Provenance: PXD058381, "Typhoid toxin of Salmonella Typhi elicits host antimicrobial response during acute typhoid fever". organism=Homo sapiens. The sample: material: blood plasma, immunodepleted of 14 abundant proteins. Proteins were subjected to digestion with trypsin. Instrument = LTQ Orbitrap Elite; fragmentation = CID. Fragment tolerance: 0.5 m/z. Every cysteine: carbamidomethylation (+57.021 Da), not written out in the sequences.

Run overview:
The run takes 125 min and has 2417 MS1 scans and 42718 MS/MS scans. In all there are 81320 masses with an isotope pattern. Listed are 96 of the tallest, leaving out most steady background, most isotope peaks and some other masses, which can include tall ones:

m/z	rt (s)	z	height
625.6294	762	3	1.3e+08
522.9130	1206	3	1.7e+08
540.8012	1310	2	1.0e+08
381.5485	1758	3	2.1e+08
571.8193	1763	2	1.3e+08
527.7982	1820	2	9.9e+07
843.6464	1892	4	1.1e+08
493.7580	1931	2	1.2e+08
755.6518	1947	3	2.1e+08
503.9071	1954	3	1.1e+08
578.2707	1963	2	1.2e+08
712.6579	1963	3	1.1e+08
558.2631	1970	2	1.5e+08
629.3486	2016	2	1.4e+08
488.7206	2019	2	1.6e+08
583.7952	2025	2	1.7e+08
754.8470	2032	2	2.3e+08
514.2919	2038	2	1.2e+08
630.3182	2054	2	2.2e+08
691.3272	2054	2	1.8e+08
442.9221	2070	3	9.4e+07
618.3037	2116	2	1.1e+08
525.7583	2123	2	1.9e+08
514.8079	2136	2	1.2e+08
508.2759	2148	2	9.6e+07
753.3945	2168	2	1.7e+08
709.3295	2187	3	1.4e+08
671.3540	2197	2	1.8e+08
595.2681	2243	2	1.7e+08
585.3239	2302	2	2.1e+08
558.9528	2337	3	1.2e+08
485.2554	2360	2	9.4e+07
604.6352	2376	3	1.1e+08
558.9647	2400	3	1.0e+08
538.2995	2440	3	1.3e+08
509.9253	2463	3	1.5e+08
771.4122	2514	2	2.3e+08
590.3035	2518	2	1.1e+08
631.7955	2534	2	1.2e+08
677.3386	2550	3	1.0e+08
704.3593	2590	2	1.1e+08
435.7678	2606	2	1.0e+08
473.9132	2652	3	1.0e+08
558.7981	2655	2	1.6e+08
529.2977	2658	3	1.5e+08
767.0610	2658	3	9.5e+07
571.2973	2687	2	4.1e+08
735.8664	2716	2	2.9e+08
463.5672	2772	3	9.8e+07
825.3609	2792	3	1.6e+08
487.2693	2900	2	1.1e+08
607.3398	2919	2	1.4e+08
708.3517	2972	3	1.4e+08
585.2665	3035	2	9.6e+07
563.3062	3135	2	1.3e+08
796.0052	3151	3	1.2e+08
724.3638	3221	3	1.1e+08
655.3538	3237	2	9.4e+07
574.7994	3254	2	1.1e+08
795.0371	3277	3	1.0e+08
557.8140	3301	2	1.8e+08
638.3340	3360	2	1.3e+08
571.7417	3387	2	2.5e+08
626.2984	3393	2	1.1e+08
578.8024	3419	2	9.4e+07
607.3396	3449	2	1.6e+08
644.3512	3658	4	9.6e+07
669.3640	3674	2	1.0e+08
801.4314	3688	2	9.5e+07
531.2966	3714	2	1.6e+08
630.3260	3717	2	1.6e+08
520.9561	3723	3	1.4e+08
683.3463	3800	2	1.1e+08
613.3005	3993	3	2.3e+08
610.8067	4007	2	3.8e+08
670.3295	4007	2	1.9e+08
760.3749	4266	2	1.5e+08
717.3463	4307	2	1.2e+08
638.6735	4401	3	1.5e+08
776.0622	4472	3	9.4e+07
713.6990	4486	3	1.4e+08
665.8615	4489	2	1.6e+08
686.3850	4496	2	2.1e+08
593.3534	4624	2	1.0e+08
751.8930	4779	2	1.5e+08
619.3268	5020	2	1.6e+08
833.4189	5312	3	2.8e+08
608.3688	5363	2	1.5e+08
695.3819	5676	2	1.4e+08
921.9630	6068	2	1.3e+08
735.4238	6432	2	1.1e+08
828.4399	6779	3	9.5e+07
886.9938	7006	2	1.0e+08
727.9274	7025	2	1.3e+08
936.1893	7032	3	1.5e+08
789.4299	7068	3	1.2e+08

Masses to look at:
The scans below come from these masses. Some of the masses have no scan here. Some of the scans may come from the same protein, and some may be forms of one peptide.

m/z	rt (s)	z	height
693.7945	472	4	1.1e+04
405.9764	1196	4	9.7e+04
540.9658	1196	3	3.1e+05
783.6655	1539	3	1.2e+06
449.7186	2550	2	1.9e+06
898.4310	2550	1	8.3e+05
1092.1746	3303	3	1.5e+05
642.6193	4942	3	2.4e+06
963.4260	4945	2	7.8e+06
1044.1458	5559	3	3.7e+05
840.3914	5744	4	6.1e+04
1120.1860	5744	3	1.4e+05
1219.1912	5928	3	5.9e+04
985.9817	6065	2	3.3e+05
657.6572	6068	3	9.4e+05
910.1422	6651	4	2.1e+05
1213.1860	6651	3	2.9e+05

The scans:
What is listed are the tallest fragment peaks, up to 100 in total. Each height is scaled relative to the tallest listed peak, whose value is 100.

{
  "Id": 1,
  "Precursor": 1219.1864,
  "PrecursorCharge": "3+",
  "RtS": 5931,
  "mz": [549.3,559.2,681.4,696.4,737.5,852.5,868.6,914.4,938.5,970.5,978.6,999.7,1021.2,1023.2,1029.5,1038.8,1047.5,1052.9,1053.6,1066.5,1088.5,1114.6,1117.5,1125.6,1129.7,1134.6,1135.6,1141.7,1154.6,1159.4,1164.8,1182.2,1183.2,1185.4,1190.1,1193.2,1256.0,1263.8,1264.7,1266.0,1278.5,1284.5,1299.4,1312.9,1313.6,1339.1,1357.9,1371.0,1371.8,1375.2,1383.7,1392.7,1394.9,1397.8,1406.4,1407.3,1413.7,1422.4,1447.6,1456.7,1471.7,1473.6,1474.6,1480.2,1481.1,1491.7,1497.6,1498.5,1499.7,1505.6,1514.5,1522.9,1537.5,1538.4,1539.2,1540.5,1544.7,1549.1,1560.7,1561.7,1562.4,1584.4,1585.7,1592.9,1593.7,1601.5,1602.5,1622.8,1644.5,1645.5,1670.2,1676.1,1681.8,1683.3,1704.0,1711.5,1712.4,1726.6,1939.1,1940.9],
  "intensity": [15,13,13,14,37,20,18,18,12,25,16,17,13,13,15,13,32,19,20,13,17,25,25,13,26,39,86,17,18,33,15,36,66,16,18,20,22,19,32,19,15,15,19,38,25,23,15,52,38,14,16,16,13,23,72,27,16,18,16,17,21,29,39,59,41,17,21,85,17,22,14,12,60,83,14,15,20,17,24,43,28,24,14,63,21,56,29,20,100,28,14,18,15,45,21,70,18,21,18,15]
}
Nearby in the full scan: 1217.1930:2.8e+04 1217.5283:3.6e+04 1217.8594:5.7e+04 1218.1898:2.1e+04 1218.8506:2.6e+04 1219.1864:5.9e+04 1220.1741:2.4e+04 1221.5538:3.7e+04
Peaks accounted for: 1474.6 = y12, 1561.7 = y13 +S, 938.5 = y16²⁺ +KAD, 1052.9 = y18²⁺ +TQ, 1134.6 = y19²⁺ +Y, 1313.6 = y22²⁺ +VVC, 1371.0 = y23²⁺ +D, 1406.4 = y24²⁺ +A, 1480.2 = y25²⁺ +F, 1537.5 = y26²⁺ +D, 1601.5 = y27²⁺ +Q, 1683.3 = y28²⁺ +Y, 1711.5 = y29²⁺ +G, 1141.7 = y29³⁺, 1185.4 = y30³⁺ +M, 696.4 = b6, 914.4 = b8 +FA, 1029.5 = b9 +D, 1047.5 = b18²⁺, 1726.6 = b29²⁺, 1544.7 = y13-NH3, 1392.7 = b24-H2O²⁺
Suggested sequence: TMGYQDFADVVCYTQKADSPM[Oxidation]DDFFQCVN[Deamidated]GK via the M+1 peak
P(correct): 60%
Could also be: TMGYQDFADVVCYTQ[Deamidated]KADSPM[Oxidation]DDFFQCVNGK via the M+1 peak, 15%; TMGYQDFADVVCYTQKADSPM[Oxidation]DDFFQCVNGK via the M+2 peak, 10%
Either deamidation, or the instrument picked a heavier isotope.
Source protein: Complement factor I (CFI, P05156)

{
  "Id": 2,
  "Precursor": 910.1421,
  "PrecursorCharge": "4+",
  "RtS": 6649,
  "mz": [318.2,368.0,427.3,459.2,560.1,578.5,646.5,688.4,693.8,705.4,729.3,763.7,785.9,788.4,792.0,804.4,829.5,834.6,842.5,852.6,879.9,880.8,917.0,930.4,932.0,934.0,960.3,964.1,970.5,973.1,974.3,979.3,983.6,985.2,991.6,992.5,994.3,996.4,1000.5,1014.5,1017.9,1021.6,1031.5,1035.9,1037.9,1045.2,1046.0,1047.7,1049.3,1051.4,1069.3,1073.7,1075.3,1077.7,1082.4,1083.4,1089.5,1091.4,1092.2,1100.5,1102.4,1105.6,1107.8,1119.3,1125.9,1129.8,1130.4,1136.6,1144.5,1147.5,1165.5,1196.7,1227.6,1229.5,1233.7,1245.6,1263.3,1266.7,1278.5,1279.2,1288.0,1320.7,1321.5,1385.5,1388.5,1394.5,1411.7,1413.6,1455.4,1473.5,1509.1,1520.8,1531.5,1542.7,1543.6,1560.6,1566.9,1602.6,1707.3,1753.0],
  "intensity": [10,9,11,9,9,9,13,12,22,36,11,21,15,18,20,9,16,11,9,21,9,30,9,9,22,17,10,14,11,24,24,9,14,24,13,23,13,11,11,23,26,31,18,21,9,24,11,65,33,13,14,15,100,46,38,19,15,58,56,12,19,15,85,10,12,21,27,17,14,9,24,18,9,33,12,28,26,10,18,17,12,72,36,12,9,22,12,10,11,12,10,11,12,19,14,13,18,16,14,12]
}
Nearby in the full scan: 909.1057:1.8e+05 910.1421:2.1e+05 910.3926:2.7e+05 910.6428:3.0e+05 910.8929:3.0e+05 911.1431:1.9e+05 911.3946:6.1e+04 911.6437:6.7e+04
Peaks accounted for: 318.2 = y3 +NGK, 705.4 = y6 +QCV, 852.6 = y7 +F, 1229.5 = y10 +DDF, 930.4 = y16²⁺, 994.3 = y17²⁺ +Q, 1125.9 = y19²⁺ +YT, 1227.6 = b11, 1047.7 = b18²⁺, 1091.4 = b19²⁺ +S, 1082.4 = b19-H2O²⁺ or b19-NH3²⁺
Suggested sequence: TMGYQDFADVVCYTQKADSPMDDFFQCVNGK
P(correct): 90%
Source protein: Complement factor I (CFI, P05156)

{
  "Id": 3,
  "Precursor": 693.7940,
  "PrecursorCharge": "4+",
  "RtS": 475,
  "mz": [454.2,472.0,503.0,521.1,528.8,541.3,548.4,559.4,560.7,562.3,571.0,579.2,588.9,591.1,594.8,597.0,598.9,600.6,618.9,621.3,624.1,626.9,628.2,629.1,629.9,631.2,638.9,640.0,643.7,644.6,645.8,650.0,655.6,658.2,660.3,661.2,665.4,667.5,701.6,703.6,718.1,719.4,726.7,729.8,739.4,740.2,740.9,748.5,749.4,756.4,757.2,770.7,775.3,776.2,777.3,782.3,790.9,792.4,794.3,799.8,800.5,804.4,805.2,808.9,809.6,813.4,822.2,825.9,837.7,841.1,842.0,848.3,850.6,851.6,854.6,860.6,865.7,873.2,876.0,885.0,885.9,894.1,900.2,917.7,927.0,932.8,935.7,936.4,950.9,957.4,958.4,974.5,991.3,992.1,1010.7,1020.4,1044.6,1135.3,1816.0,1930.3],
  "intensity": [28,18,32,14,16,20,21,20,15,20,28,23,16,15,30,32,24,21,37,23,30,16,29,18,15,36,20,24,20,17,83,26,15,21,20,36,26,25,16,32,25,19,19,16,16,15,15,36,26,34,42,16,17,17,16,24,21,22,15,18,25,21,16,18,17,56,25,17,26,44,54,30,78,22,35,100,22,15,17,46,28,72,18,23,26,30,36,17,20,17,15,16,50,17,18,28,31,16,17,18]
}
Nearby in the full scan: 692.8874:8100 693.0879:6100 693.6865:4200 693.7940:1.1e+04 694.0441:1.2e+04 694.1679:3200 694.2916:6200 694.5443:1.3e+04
Peaks accounted for: 454.2 = y4, 541.3 = y5 +S, 756.4 = y7 +QS, 813.4 = y8 +G, 957.4 = y10 +GS, 1044.6 = y11 +S, 748.5 = y15²⁺, 822.2 = y16²⁺ +F, 850.6 = y17²⁺ +G, 885.0 = y18²⁺ +S[Dehydrated], 935.7 = y19²⁺ +T, 631.2 = b6, 718.1 = b7 +S, 775.3 = b8 +G, 503.0 = b10²⁺ +QT, 800.5 = b16²⁺, 739.4 = y7-NH3 or y15-H2O²⁺
Suggested sequence: GHYESGSGQTS[Dehydrated]GFGQHESGSGQSSGYSK
P(correct): 55%
Could also be: GHYESGSGQT[Dehydrated]SGFGQHESGSGQSSGYSK, 20%
The site of the modification is ambiguous.
Source protein: Hornerin (HRNR, Q86YZ3), a common contaminant, if the peptide is right

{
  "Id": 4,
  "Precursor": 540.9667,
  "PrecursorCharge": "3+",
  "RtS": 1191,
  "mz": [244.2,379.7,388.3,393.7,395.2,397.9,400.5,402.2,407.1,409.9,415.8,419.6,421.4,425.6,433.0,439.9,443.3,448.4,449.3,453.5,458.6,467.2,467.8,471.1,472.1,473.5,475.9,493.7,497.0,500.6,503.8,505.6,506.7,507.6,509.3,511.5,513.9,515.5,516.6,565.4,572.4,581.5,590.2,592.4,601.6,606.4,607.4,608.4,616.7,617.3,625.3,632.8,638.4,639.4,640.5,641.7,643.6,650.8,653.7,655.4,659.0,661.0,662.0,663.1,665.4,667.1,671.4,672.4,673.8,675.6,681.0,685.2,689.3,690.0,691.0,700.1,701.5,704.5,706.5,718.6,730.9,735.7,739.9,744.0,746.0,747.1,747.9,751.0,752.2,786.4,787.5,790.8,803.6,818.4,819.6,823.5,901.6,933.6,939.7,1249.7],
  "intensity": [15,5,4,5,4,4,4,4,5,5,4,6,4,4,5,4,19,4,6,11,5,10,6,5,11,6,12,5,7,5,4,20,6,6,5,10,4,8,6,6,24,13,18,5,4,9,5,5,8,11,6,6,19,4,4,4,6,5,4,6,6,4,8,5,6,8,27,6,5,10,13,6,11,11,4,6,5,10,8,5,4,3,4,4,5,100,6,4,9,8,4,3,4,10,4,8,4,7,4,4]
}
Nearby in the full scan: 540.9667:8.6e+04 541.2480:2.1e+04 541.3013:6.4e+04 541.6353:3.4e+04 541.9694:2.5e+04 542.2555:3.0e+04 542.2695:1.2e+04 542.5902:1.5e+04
Peaks accounted for: 244.2 = y2 +PK, 443.3 = y4 +AQ, 572.4 = y5 +E, 671.4 = y6 +V, 818.4 = y7 +F, 409.9 = y7²⁺, 662.0 = y11²⁺, 747.1 = y13²⁺ +GL, 640.5 = b6, 803.6 = b7 +Y, 475.9 = b8²⁺ +F, 590.2 = b10²⁺ +VE, 1249.7 = b11 +A, 689.3 = b12²⁺ +Q, 672.4 = y6 iso1, 819.6 = y7 iso1
Suggested sequence: KGLRQGYFVEAQPK
P(correct): 99%
Source protein: Serum amyloid P-component (APCS, P02743)

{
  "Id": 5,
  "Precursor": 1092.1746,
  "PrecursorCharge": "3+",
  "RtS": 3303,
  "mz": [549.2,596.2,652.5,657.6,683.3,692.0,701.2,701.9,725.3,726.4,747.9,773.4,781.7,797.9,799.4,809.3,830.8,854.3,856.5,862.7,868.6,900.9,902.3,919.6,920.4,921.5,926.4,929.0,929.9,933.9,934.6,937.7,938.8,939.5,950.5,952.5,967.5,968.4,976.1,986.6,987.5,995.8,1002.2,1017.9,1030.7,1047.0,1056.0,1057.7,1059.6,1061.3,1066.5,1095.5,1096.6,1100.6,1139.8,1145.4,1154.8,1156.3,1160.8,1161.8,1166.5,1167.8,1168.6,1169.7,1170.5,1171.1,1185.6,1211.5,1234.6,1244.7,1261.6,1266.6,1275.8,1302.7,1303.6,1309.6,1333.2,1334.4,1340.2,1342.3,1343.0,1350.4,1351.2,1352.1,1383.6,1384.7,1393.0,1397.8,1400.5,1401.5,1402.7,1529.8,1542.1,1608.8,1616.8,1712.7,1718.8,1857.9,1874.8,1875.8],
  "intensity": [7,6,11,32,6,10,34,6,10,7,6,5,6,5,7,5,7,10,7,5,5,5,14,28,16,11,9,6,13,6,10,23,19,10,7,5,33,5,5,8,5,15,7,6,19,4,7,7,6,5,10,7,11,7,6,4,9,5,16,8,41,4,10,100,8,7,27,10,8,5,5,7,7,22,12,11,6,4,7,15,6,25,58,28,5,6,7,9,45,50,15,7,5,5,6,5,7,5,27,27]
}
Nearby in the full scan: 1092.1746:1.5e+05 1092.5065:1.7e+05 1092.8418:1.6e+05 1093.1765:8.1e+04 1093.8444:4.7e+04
Peaks accounted for: 596.2 = y4, 725.3 = y5 +E, 854.3 = y6 +E, 967.5 = y7 +L, 1095.5 = y8 +Q, 1166.5 = y9 +A, 1400.5 = y11 +PH, 701.2 = y11²⁺, 1529.8 = y12 +E, 1616.8 = y13 +S, 1169.7 = y19²⁺, 1401.5 = y23²⁺, 934.6 = y23³⁺, 809.3 = b7, 1309.6 = b11, 1874.8 = b16, 986.6 = b17²⁺ +P, 1154.8 = b20²⁺ +HAQ, 1211.5 = b21²⁺ +L, 1275.8 = b22²⁺ +E, 1340.2 = b23²⁺ +E, 950.5 = y7-NH3, 1383.6 = y11-NH3, 937.7 = b8 or b16²⁺, 968.4 = y7 iso1, 1384.7 = y11-NH3 iso1, 1875.8 = b16 iso1
Suggested sequence: WSAETPHKPQFTFTSEPHAQLEENFCR
P(correct): 99%
Source protein: Hepatocyte growth factor-like protein (MST1, P26927)

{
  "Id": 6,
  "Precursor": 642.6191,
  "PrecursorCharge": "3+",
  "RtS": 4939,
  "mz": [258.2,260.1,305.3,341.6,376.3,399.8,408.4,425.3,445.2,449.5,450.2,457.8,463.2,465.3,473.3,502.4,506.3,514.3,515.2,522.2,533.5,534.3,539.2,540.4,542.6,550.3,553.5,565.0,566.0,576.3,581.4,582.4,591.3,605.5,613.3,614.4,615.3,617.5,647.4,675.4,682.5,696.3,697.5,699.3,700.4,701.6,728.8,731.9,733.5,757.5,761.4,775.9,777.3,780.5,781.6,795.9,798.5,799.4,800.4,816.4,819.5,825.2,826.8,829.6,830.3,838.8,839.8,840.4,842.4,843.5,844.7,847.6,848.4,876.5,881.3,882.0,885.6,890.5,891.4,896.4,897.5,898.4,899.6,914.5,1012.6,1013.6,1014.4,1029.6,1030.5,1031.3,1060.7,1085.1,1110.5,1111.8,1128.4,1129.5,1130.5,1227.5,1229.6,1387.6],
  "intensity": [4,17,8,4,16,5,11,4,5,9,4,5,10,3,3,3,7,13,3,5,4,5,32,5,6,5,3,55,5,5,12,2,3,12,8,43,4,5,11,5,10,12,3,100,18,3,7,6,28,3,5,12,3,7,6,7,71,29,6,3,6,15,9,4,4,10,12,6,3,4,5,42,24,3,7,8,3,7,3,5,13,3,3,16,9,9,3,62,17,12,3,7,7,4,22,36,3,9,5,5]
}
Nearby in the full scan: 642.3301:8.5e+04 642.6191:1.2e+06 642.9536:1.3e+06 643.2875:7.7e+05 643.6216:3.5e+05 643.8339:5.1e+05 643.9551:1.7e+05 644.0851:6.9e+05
Peaks accounted for: 376.3 = y3 +TQK, 539.2 = y4 +Y, 699.3 = y5 +C, 798.5 = y6 +V, 897.5 = y7 +V, 1012.6 = y8 +D, 847.6 = y14²⁺, 581.4 = b5, 696.3 = b6 +D, 843.5 = b7 +F, 914.5 = b8 +A, 1029.6 = b9 +D, 1128.4 = b10 +V, 565.0 = b10²⁺, 1227.5 = b11 +V, 614.4 = b11²⁺, 1387.6 = b12 +C, 775.9 = b13²⁺ +Y, 826.8 = b14²⁺ +T, 780.5 = y6-H2O, 605.5 = b11-H2O²⁺, 838.8 = y14-H2O²⁺ or y14-NH3²⁺, 582.4 = b5 iso1, 700.4 = y5 iso1, 799.4 = y6 iso1, 898.4 = y7 iso1, 1030.5 = b9 iso1
Suggested sequence: TMGYQDFADVVCYTQK
P(correct): 99%
Source protein: Complement factor I (CFI, P05156)

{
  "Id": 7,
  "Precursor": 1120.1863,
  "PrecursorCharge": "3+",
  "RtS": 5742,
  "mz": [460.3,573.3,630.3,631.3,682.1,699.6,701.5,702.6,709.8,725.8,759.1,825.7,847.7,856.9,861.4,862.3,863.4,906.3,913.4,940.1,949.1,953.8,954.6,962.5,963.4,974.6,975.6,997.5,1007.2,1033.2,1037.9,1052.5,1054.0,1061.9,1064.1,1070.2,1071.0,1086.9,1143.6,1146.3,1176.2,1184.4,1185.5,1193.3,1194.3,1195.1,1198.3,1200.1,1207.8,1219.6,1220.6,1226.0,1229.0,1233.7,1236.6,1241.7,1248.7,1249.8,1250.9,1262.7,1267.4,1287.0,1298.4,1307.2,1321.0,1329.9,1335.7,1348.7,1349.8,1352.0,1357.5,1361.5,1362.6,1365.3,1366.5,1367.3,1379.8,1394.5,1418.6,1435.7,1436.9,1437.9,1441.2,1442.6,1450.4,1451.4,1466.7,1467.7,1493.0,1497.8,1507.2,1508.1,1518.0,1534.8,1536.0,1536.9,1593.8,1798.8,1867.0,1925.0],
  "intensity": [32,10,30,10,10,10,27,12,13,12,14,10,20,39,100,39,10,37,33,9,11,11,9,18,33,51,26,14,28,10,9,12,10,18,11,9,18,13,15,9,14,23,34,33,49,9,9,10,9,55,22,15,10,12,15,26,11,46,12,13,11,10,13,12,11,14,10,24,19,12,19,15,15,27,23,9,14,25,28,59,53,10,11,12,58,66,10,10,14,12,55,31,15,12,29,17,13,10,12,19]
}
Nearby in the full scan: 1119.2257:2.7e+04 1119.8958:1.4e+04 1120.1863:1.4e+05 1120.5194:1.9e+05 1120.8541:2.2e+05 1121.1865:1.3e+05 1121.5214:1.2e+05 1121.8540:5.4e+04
Peaks accounted for: 460.3 = y4, 573.3 = y5 +I, 630.3 = y6 +G, 701.5 = y7 +A, 861.4 = y8 +C, 974.6 = y9 +L, 1219.6 = y11 +NM, 1348.7 = y12 +E, 1435.7 = y13 +S, 1534.8 = y14 +V, 1867.0 = y17 +SNM, 1262.7 = b11, 847.7 = b15²⁺, 913.4 = b16²⁺ +M, 962.5 = b17²⁺ +V, 1193.3 = b21²⁺, 1249.8 = b22²⁺ +L, 1365.3 = b24²⁺ +CA, 1450.4 = b26²⁺ +GI, 1507.2 = b27²⁺ +L, 1441.2 = b26-H2O²⁺, 1497.8 = b27-H2O²⁺, 631.3 = y6 iso1, 702.6 = y7 iso1, 862.3 = y8 iso1, 975.6 = y9 iso1, 1220.6 = y11 iso1, 1349.8 = y12 iso1
Suggested sequence: IPVVPHNECSEVMSNMVSENMLCAGILGDR
P(correct): 99%
Source protein: Vitamin K-dependent protein C (PROC, P04070)

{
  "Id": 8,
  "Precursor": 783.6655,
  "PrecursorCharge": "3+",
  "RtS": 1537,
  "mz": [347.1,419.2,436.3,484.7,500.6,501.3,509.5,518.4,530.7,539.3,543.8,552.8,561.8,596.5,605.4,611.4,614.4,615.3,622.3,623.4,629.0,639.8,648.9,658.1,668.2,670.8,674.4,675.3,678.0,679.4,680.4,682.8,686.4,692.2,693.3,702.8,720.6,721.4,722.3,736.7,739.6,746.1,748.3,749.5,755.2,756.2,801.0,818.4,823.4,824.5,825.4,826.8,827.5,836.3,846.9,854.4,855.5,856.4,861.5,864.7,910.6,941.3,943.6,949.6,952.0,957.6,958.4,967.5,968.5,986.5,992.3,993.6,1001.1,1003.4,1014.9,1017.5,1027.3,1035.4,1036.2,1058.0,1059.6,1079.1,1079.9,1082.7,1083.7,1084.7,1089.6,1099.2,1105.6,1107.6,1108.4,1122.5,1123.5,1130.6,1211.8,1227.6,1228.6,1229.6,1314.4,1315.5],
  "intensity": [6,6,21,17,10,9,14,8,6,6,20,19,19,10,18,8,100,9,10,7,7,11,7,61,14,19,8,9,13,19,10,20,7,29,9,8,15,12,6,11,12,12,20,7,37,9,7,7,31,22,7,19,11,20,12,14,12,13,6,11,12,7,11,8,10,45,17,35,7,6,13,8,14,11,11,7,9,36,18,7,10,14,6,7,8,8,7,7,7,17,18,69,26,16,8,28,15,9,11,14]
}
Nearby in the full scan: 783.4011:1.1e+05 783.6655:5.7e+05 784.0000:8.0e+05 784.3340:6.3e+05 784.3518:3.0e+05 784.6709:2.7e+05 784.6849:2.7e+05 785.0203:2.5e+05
Peaks accounted for: 436.3 = y4, 622.3 = y5 +W, 679.4 = y6 +G, 823.4 = y8 +GS, 967.5 = y10 +GS, 1130.6 = y11 +Y, 1227.6 = y12 +P, 614.4 = y12²⁺, 658.1 = y13²⁺ +S, 739.6 = y14²⁺ +Y, 611.4 = b7, 1035.4 = b11, 518.4 = b11²⁺, 1122.5 = b12 +S, 561.8 = b12²⁺, 720.6 = b15²⁺ +PYG, 864.7 = b19²⁺, 957.6 = b20²⁺ +W, 1001.1 = b21²⁺ +S, 419.2 = y4-NH3, 648.9 = y13-H2O²⁺, 854.4 = b10-H2O, 1017.5 = b11-H2O, 1105.6 = b12-NH3, 682.8 = b14-H2O²⁺, 824.5 = y8 iso1, 968.5 = y10 iso1, 1036.2 = b11 iso1, 1123.5 = b12 iso1, 1228.6 = y12 iso1
Suggested sequence: HGSGSGQSSSYSPYGSGSGWSSSR
P(correct): 99%
Source protein: Hornerin (HRNR, Q86YZ3), a common contaminant

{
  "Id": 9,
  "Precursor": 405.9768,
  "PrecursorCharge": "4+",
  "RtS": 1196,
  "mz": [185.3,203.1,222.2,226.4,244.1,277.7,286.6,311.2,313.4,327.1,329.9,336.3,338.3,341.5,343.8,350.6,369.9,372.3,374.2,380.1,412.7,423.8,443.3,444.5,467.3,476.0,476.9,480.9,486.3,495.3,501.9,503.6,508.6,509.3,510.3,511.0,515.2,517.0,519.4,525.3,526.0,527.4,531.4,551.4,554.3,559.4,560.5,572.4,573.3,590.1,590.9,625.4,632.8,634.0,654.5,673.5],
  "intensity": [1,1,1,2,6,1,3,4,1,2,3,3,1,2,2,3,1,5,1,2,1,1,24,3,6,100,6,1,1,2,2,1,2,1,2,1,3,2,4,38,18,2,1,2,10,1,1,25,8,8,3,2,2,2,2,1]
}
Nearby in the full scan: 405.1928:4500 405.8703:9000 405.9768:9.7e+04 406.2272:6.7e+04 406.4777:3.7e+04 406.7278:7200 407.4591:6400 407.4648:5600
Same neutral mass as scan 4, at another charge and at about the same time. Recurring here: scan 4's b8²⁺, b10²⁺, y2, y4 and y5.
Peaks accounted for: 244.1 = y2 +PK, 372.3 = y3 +Q, 443.3 = y4 +A, 572.4 = y5 +E, 336.3 = y6²⁺ +V, 476.0 = b8²⁺, 525.3 = b9²⁺ +V, 590.1 = b10²⁺ +E, 625.4 = b11²⁺ +A, 554.3 = y5-H2O, 573.3 = y5 iso1
Suggested sequence: KGLRQGYFVEAQPK
P(correct): 90%
Source protein: Serum amyloid P-component (APCS, P02743)

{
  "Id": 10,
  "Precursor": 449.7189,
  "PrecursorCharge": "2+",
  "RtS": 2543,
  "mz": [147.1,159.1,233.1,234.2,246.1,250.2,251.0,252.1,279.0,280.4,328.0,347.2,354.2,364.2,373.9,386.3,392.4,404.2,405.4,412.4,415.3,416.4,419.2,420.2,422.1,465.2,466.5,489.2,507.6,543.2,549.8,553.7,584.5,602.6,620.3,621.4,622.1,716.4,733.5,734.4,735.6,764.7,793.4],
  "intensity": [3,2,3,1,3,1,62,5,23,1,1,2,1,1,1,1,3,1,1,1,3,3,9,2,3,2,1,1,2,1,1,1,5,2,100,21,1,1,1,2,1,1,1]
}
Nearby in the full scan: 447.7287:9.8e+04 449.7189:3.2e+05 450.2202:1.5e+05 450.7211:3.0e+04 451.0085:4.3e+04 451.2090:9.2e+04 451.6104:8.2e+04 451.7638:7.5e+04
Peaks accounted for: 147.1 = y1 +K, 620.3 = y5, 279.0 = b2 +YD, 392.4 = b3 +L, 734.4 = b6-H2O, 251.0 = a2, 159.1 = imm(W), 621.4 = y5 iso1, 735.6 = b6-H2O iso1
Suggested sequence: YDLSWSK
P(correct): 95%
Source protein: Jouberin (AHI1, Q8N157)

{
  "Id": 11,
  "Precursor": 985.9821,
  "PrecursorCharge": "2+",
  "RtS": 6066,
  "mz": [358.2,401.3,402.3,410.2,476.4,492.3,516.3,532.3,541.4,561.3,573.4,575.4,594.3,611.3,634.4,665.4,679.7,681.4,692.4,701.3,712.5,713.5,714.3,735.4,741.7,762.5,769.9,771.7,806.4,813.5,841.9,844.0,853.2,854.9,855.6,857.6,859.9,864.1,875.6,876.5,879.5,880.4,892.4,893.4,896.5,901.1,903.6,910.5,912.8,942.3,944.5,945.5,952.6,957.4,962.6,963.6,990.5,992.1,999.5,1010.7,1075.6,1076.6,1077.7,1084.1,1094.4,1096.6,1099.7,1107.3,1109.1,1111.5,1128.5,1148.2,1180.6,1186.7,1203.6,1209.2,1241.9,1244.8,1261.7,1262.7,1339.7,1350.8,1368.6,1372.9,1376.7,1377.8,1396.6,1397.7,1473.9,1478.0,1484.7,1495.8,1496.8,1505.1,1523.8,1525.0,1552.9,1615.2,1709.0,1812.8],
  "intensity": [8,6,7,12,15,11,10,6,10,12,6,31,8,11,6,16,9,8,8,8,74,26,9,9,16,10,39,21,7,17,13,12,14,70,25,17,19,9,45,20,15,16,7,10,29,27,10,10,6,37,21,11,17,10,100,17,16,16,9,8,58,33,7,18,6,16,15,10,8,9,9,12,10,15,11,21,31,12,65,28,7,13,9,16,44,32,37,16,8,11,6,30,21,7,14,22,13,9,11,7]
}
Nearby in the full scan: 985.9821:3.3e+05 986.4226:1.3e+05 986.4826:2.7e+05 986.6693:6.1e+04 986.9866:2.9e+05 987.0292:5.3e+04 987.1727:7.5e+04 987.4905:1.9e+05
Peaks accounted for: 476.4 = y4, 575.4 = y5 +V, 712.5 = y6 +H, 875.6 = y7 +Y, 962.6 = y8 +S, 1075.6 = y9 +I, 1261.7 = y10 +W, 1376.7 = y11 +D, 1523.8 = y12 +F, 762.5 = y12²⁺, 844.0 = y13²⁺ +Y, 901.1 = y14²⁺ +N, 896.5 = b7, 1096.6 = b9 +IS, 1396.6 = b11 +YH, 1495.8 = b12 +V, 1552.9 = b13 +G, 1709.0 = b14 +R, 854.9 = b14²⁺, 401.3 = y3-H2O, 402.3 = y3-NH3, 944.5 = y8-H2O, 692.4 = b6-H2O, 879.5 = b7-NH3, 713.5 = y6 iso1, 876.5 = y7 iso1, 963.6 = y8 iso1, 1076.6 = y9 iso1, 1262.7 = y10 iso1, 1377.8 = y11 iso1, 1397.7 = b11 iso1, 1496.8 = b12 iso1
Suggested sequence: VANYFDWISYHVGRPF
P(correct): 99%
Source protein: Complement factor I (CFI, P05156)

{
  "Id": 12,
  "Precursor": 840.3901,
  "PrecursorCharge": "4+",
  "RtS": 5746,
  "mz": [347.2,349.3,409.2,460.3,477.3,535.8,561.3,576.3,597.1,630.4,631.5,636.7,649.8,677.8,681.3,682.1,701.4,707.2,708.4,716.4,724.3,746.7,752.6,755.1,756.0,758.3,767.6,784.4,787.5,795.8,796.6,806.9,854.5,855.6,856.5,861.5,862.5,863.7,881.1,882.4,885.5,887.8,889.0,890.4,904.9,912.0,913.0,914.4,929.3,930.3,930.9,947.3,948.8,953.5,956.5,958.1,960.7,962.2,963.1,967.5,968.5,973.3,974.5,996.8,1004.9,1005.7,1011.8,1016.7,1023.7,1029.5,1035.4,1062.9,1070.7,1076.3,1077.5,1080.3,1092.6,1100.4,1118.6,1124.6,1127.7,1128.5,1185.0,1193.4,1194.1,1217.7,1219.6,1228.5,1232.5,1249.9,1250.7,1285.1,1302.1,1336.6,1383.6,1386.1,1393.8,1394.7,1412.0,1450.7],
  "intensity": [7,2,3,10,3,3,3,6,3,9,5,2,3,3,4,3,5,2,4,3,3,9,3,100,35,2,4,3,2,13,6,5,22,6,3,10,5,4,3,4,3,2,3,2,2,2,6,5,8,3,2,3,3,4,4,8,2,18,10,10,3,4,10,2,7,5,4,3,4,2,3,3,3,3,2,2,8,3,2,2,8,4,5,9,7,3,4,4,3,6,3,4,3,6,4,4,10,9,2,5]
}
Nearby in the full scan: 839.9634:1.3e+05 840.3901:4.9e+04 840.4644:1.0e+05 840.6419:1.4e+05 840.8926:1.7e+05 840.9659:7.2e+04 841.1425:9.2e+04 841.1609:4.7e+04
Same neutral mass as scan 7, at another charge and at about the same time. Recurring here: scan 7's b16²⁺, b21²⁺, y4, y6, y7, y8, y9 and y11.
Peaks accounted for: 347.2 = y3 +GDR, 460.3 = y4 +L, 630.4 = y6 +GI, 701.4 = y7 +A, 861.5 = y8 +C, 974.5 = y9 +L, 1219.6 = y11 +NM, 890.4 = y16²⁺, 913.0 = b16²⁺, 1193.4 = b21²⁺, 1393.8 = b25²⁺, 1029.5 = b9-NH3, 631.5 = y6 iso1, 862.5 = y8 iso1
Suggested sequence: IPVVPHNECSEVMSNMVSENMLCAGILGDR
P(correct): 99%
Source protein: Vitamin K-dependent protein C (PROC, P04070)

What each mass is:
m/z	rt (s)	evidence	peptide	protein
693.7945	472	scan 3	GHYESGSGQTS[Dehydrated]GFGQHESGSGQSSGYSK (uncertain)	HRNR, a contaminant, if the peptide is right
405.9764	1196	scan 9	KGLRQGYFVEAQPK	APCS
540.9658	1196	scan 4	KGLRQGYFVEAQPK	APCS
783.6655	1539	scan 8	HGSGSGQSSSYSPYGSGSGWSSSR	HRNR, a contaminant
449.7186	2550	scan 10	YDLSWSK	AHI1
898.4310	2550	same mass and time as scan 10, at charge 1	YDLSWSK	AHI1
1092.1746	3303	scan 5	WSAETPHKPQFTFTSEPHAQLEENFCR	MST1
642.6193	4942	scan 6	TMGYQDFADVVCYTQK	CFI
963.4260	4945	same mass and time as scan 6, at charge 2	TMGYQDFADVVCYTQK	CFI
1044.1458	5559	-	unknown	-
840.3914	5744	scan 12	IPVVPHNECSEVMSNMVSENMLCAGILGDR	PROC
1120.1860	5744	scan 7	IPVVPHNECSEVMSNMVSENMLCAGILGDR	PROC
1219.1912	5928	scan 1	TMGYQDFADVVCYTQKADSPM[Oxidation]DDFFQCVN[Deamidated]GK via the M+1 peak (uncertain)	CFI
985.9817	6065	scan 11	VANYFDWISYHVGRPF	CFI
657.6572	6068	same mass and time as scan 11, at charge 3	VANYFDWISYHVGRPF	CFI
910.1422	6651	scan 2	TMGYQDFADVVCYTQKADSPMDDFFQCVNGK	CFI
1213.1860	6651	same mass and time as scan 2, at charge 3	TMGYQDFADVVCYTQKADSPMDDFFQCVNGK	CFI

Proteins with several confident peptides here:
- Scans 1, 2, 6 and 11: 3 peptides of Complement factor I (CFI, P05156). These scans cover residues 203-233 and 562-577 of its 583 residues.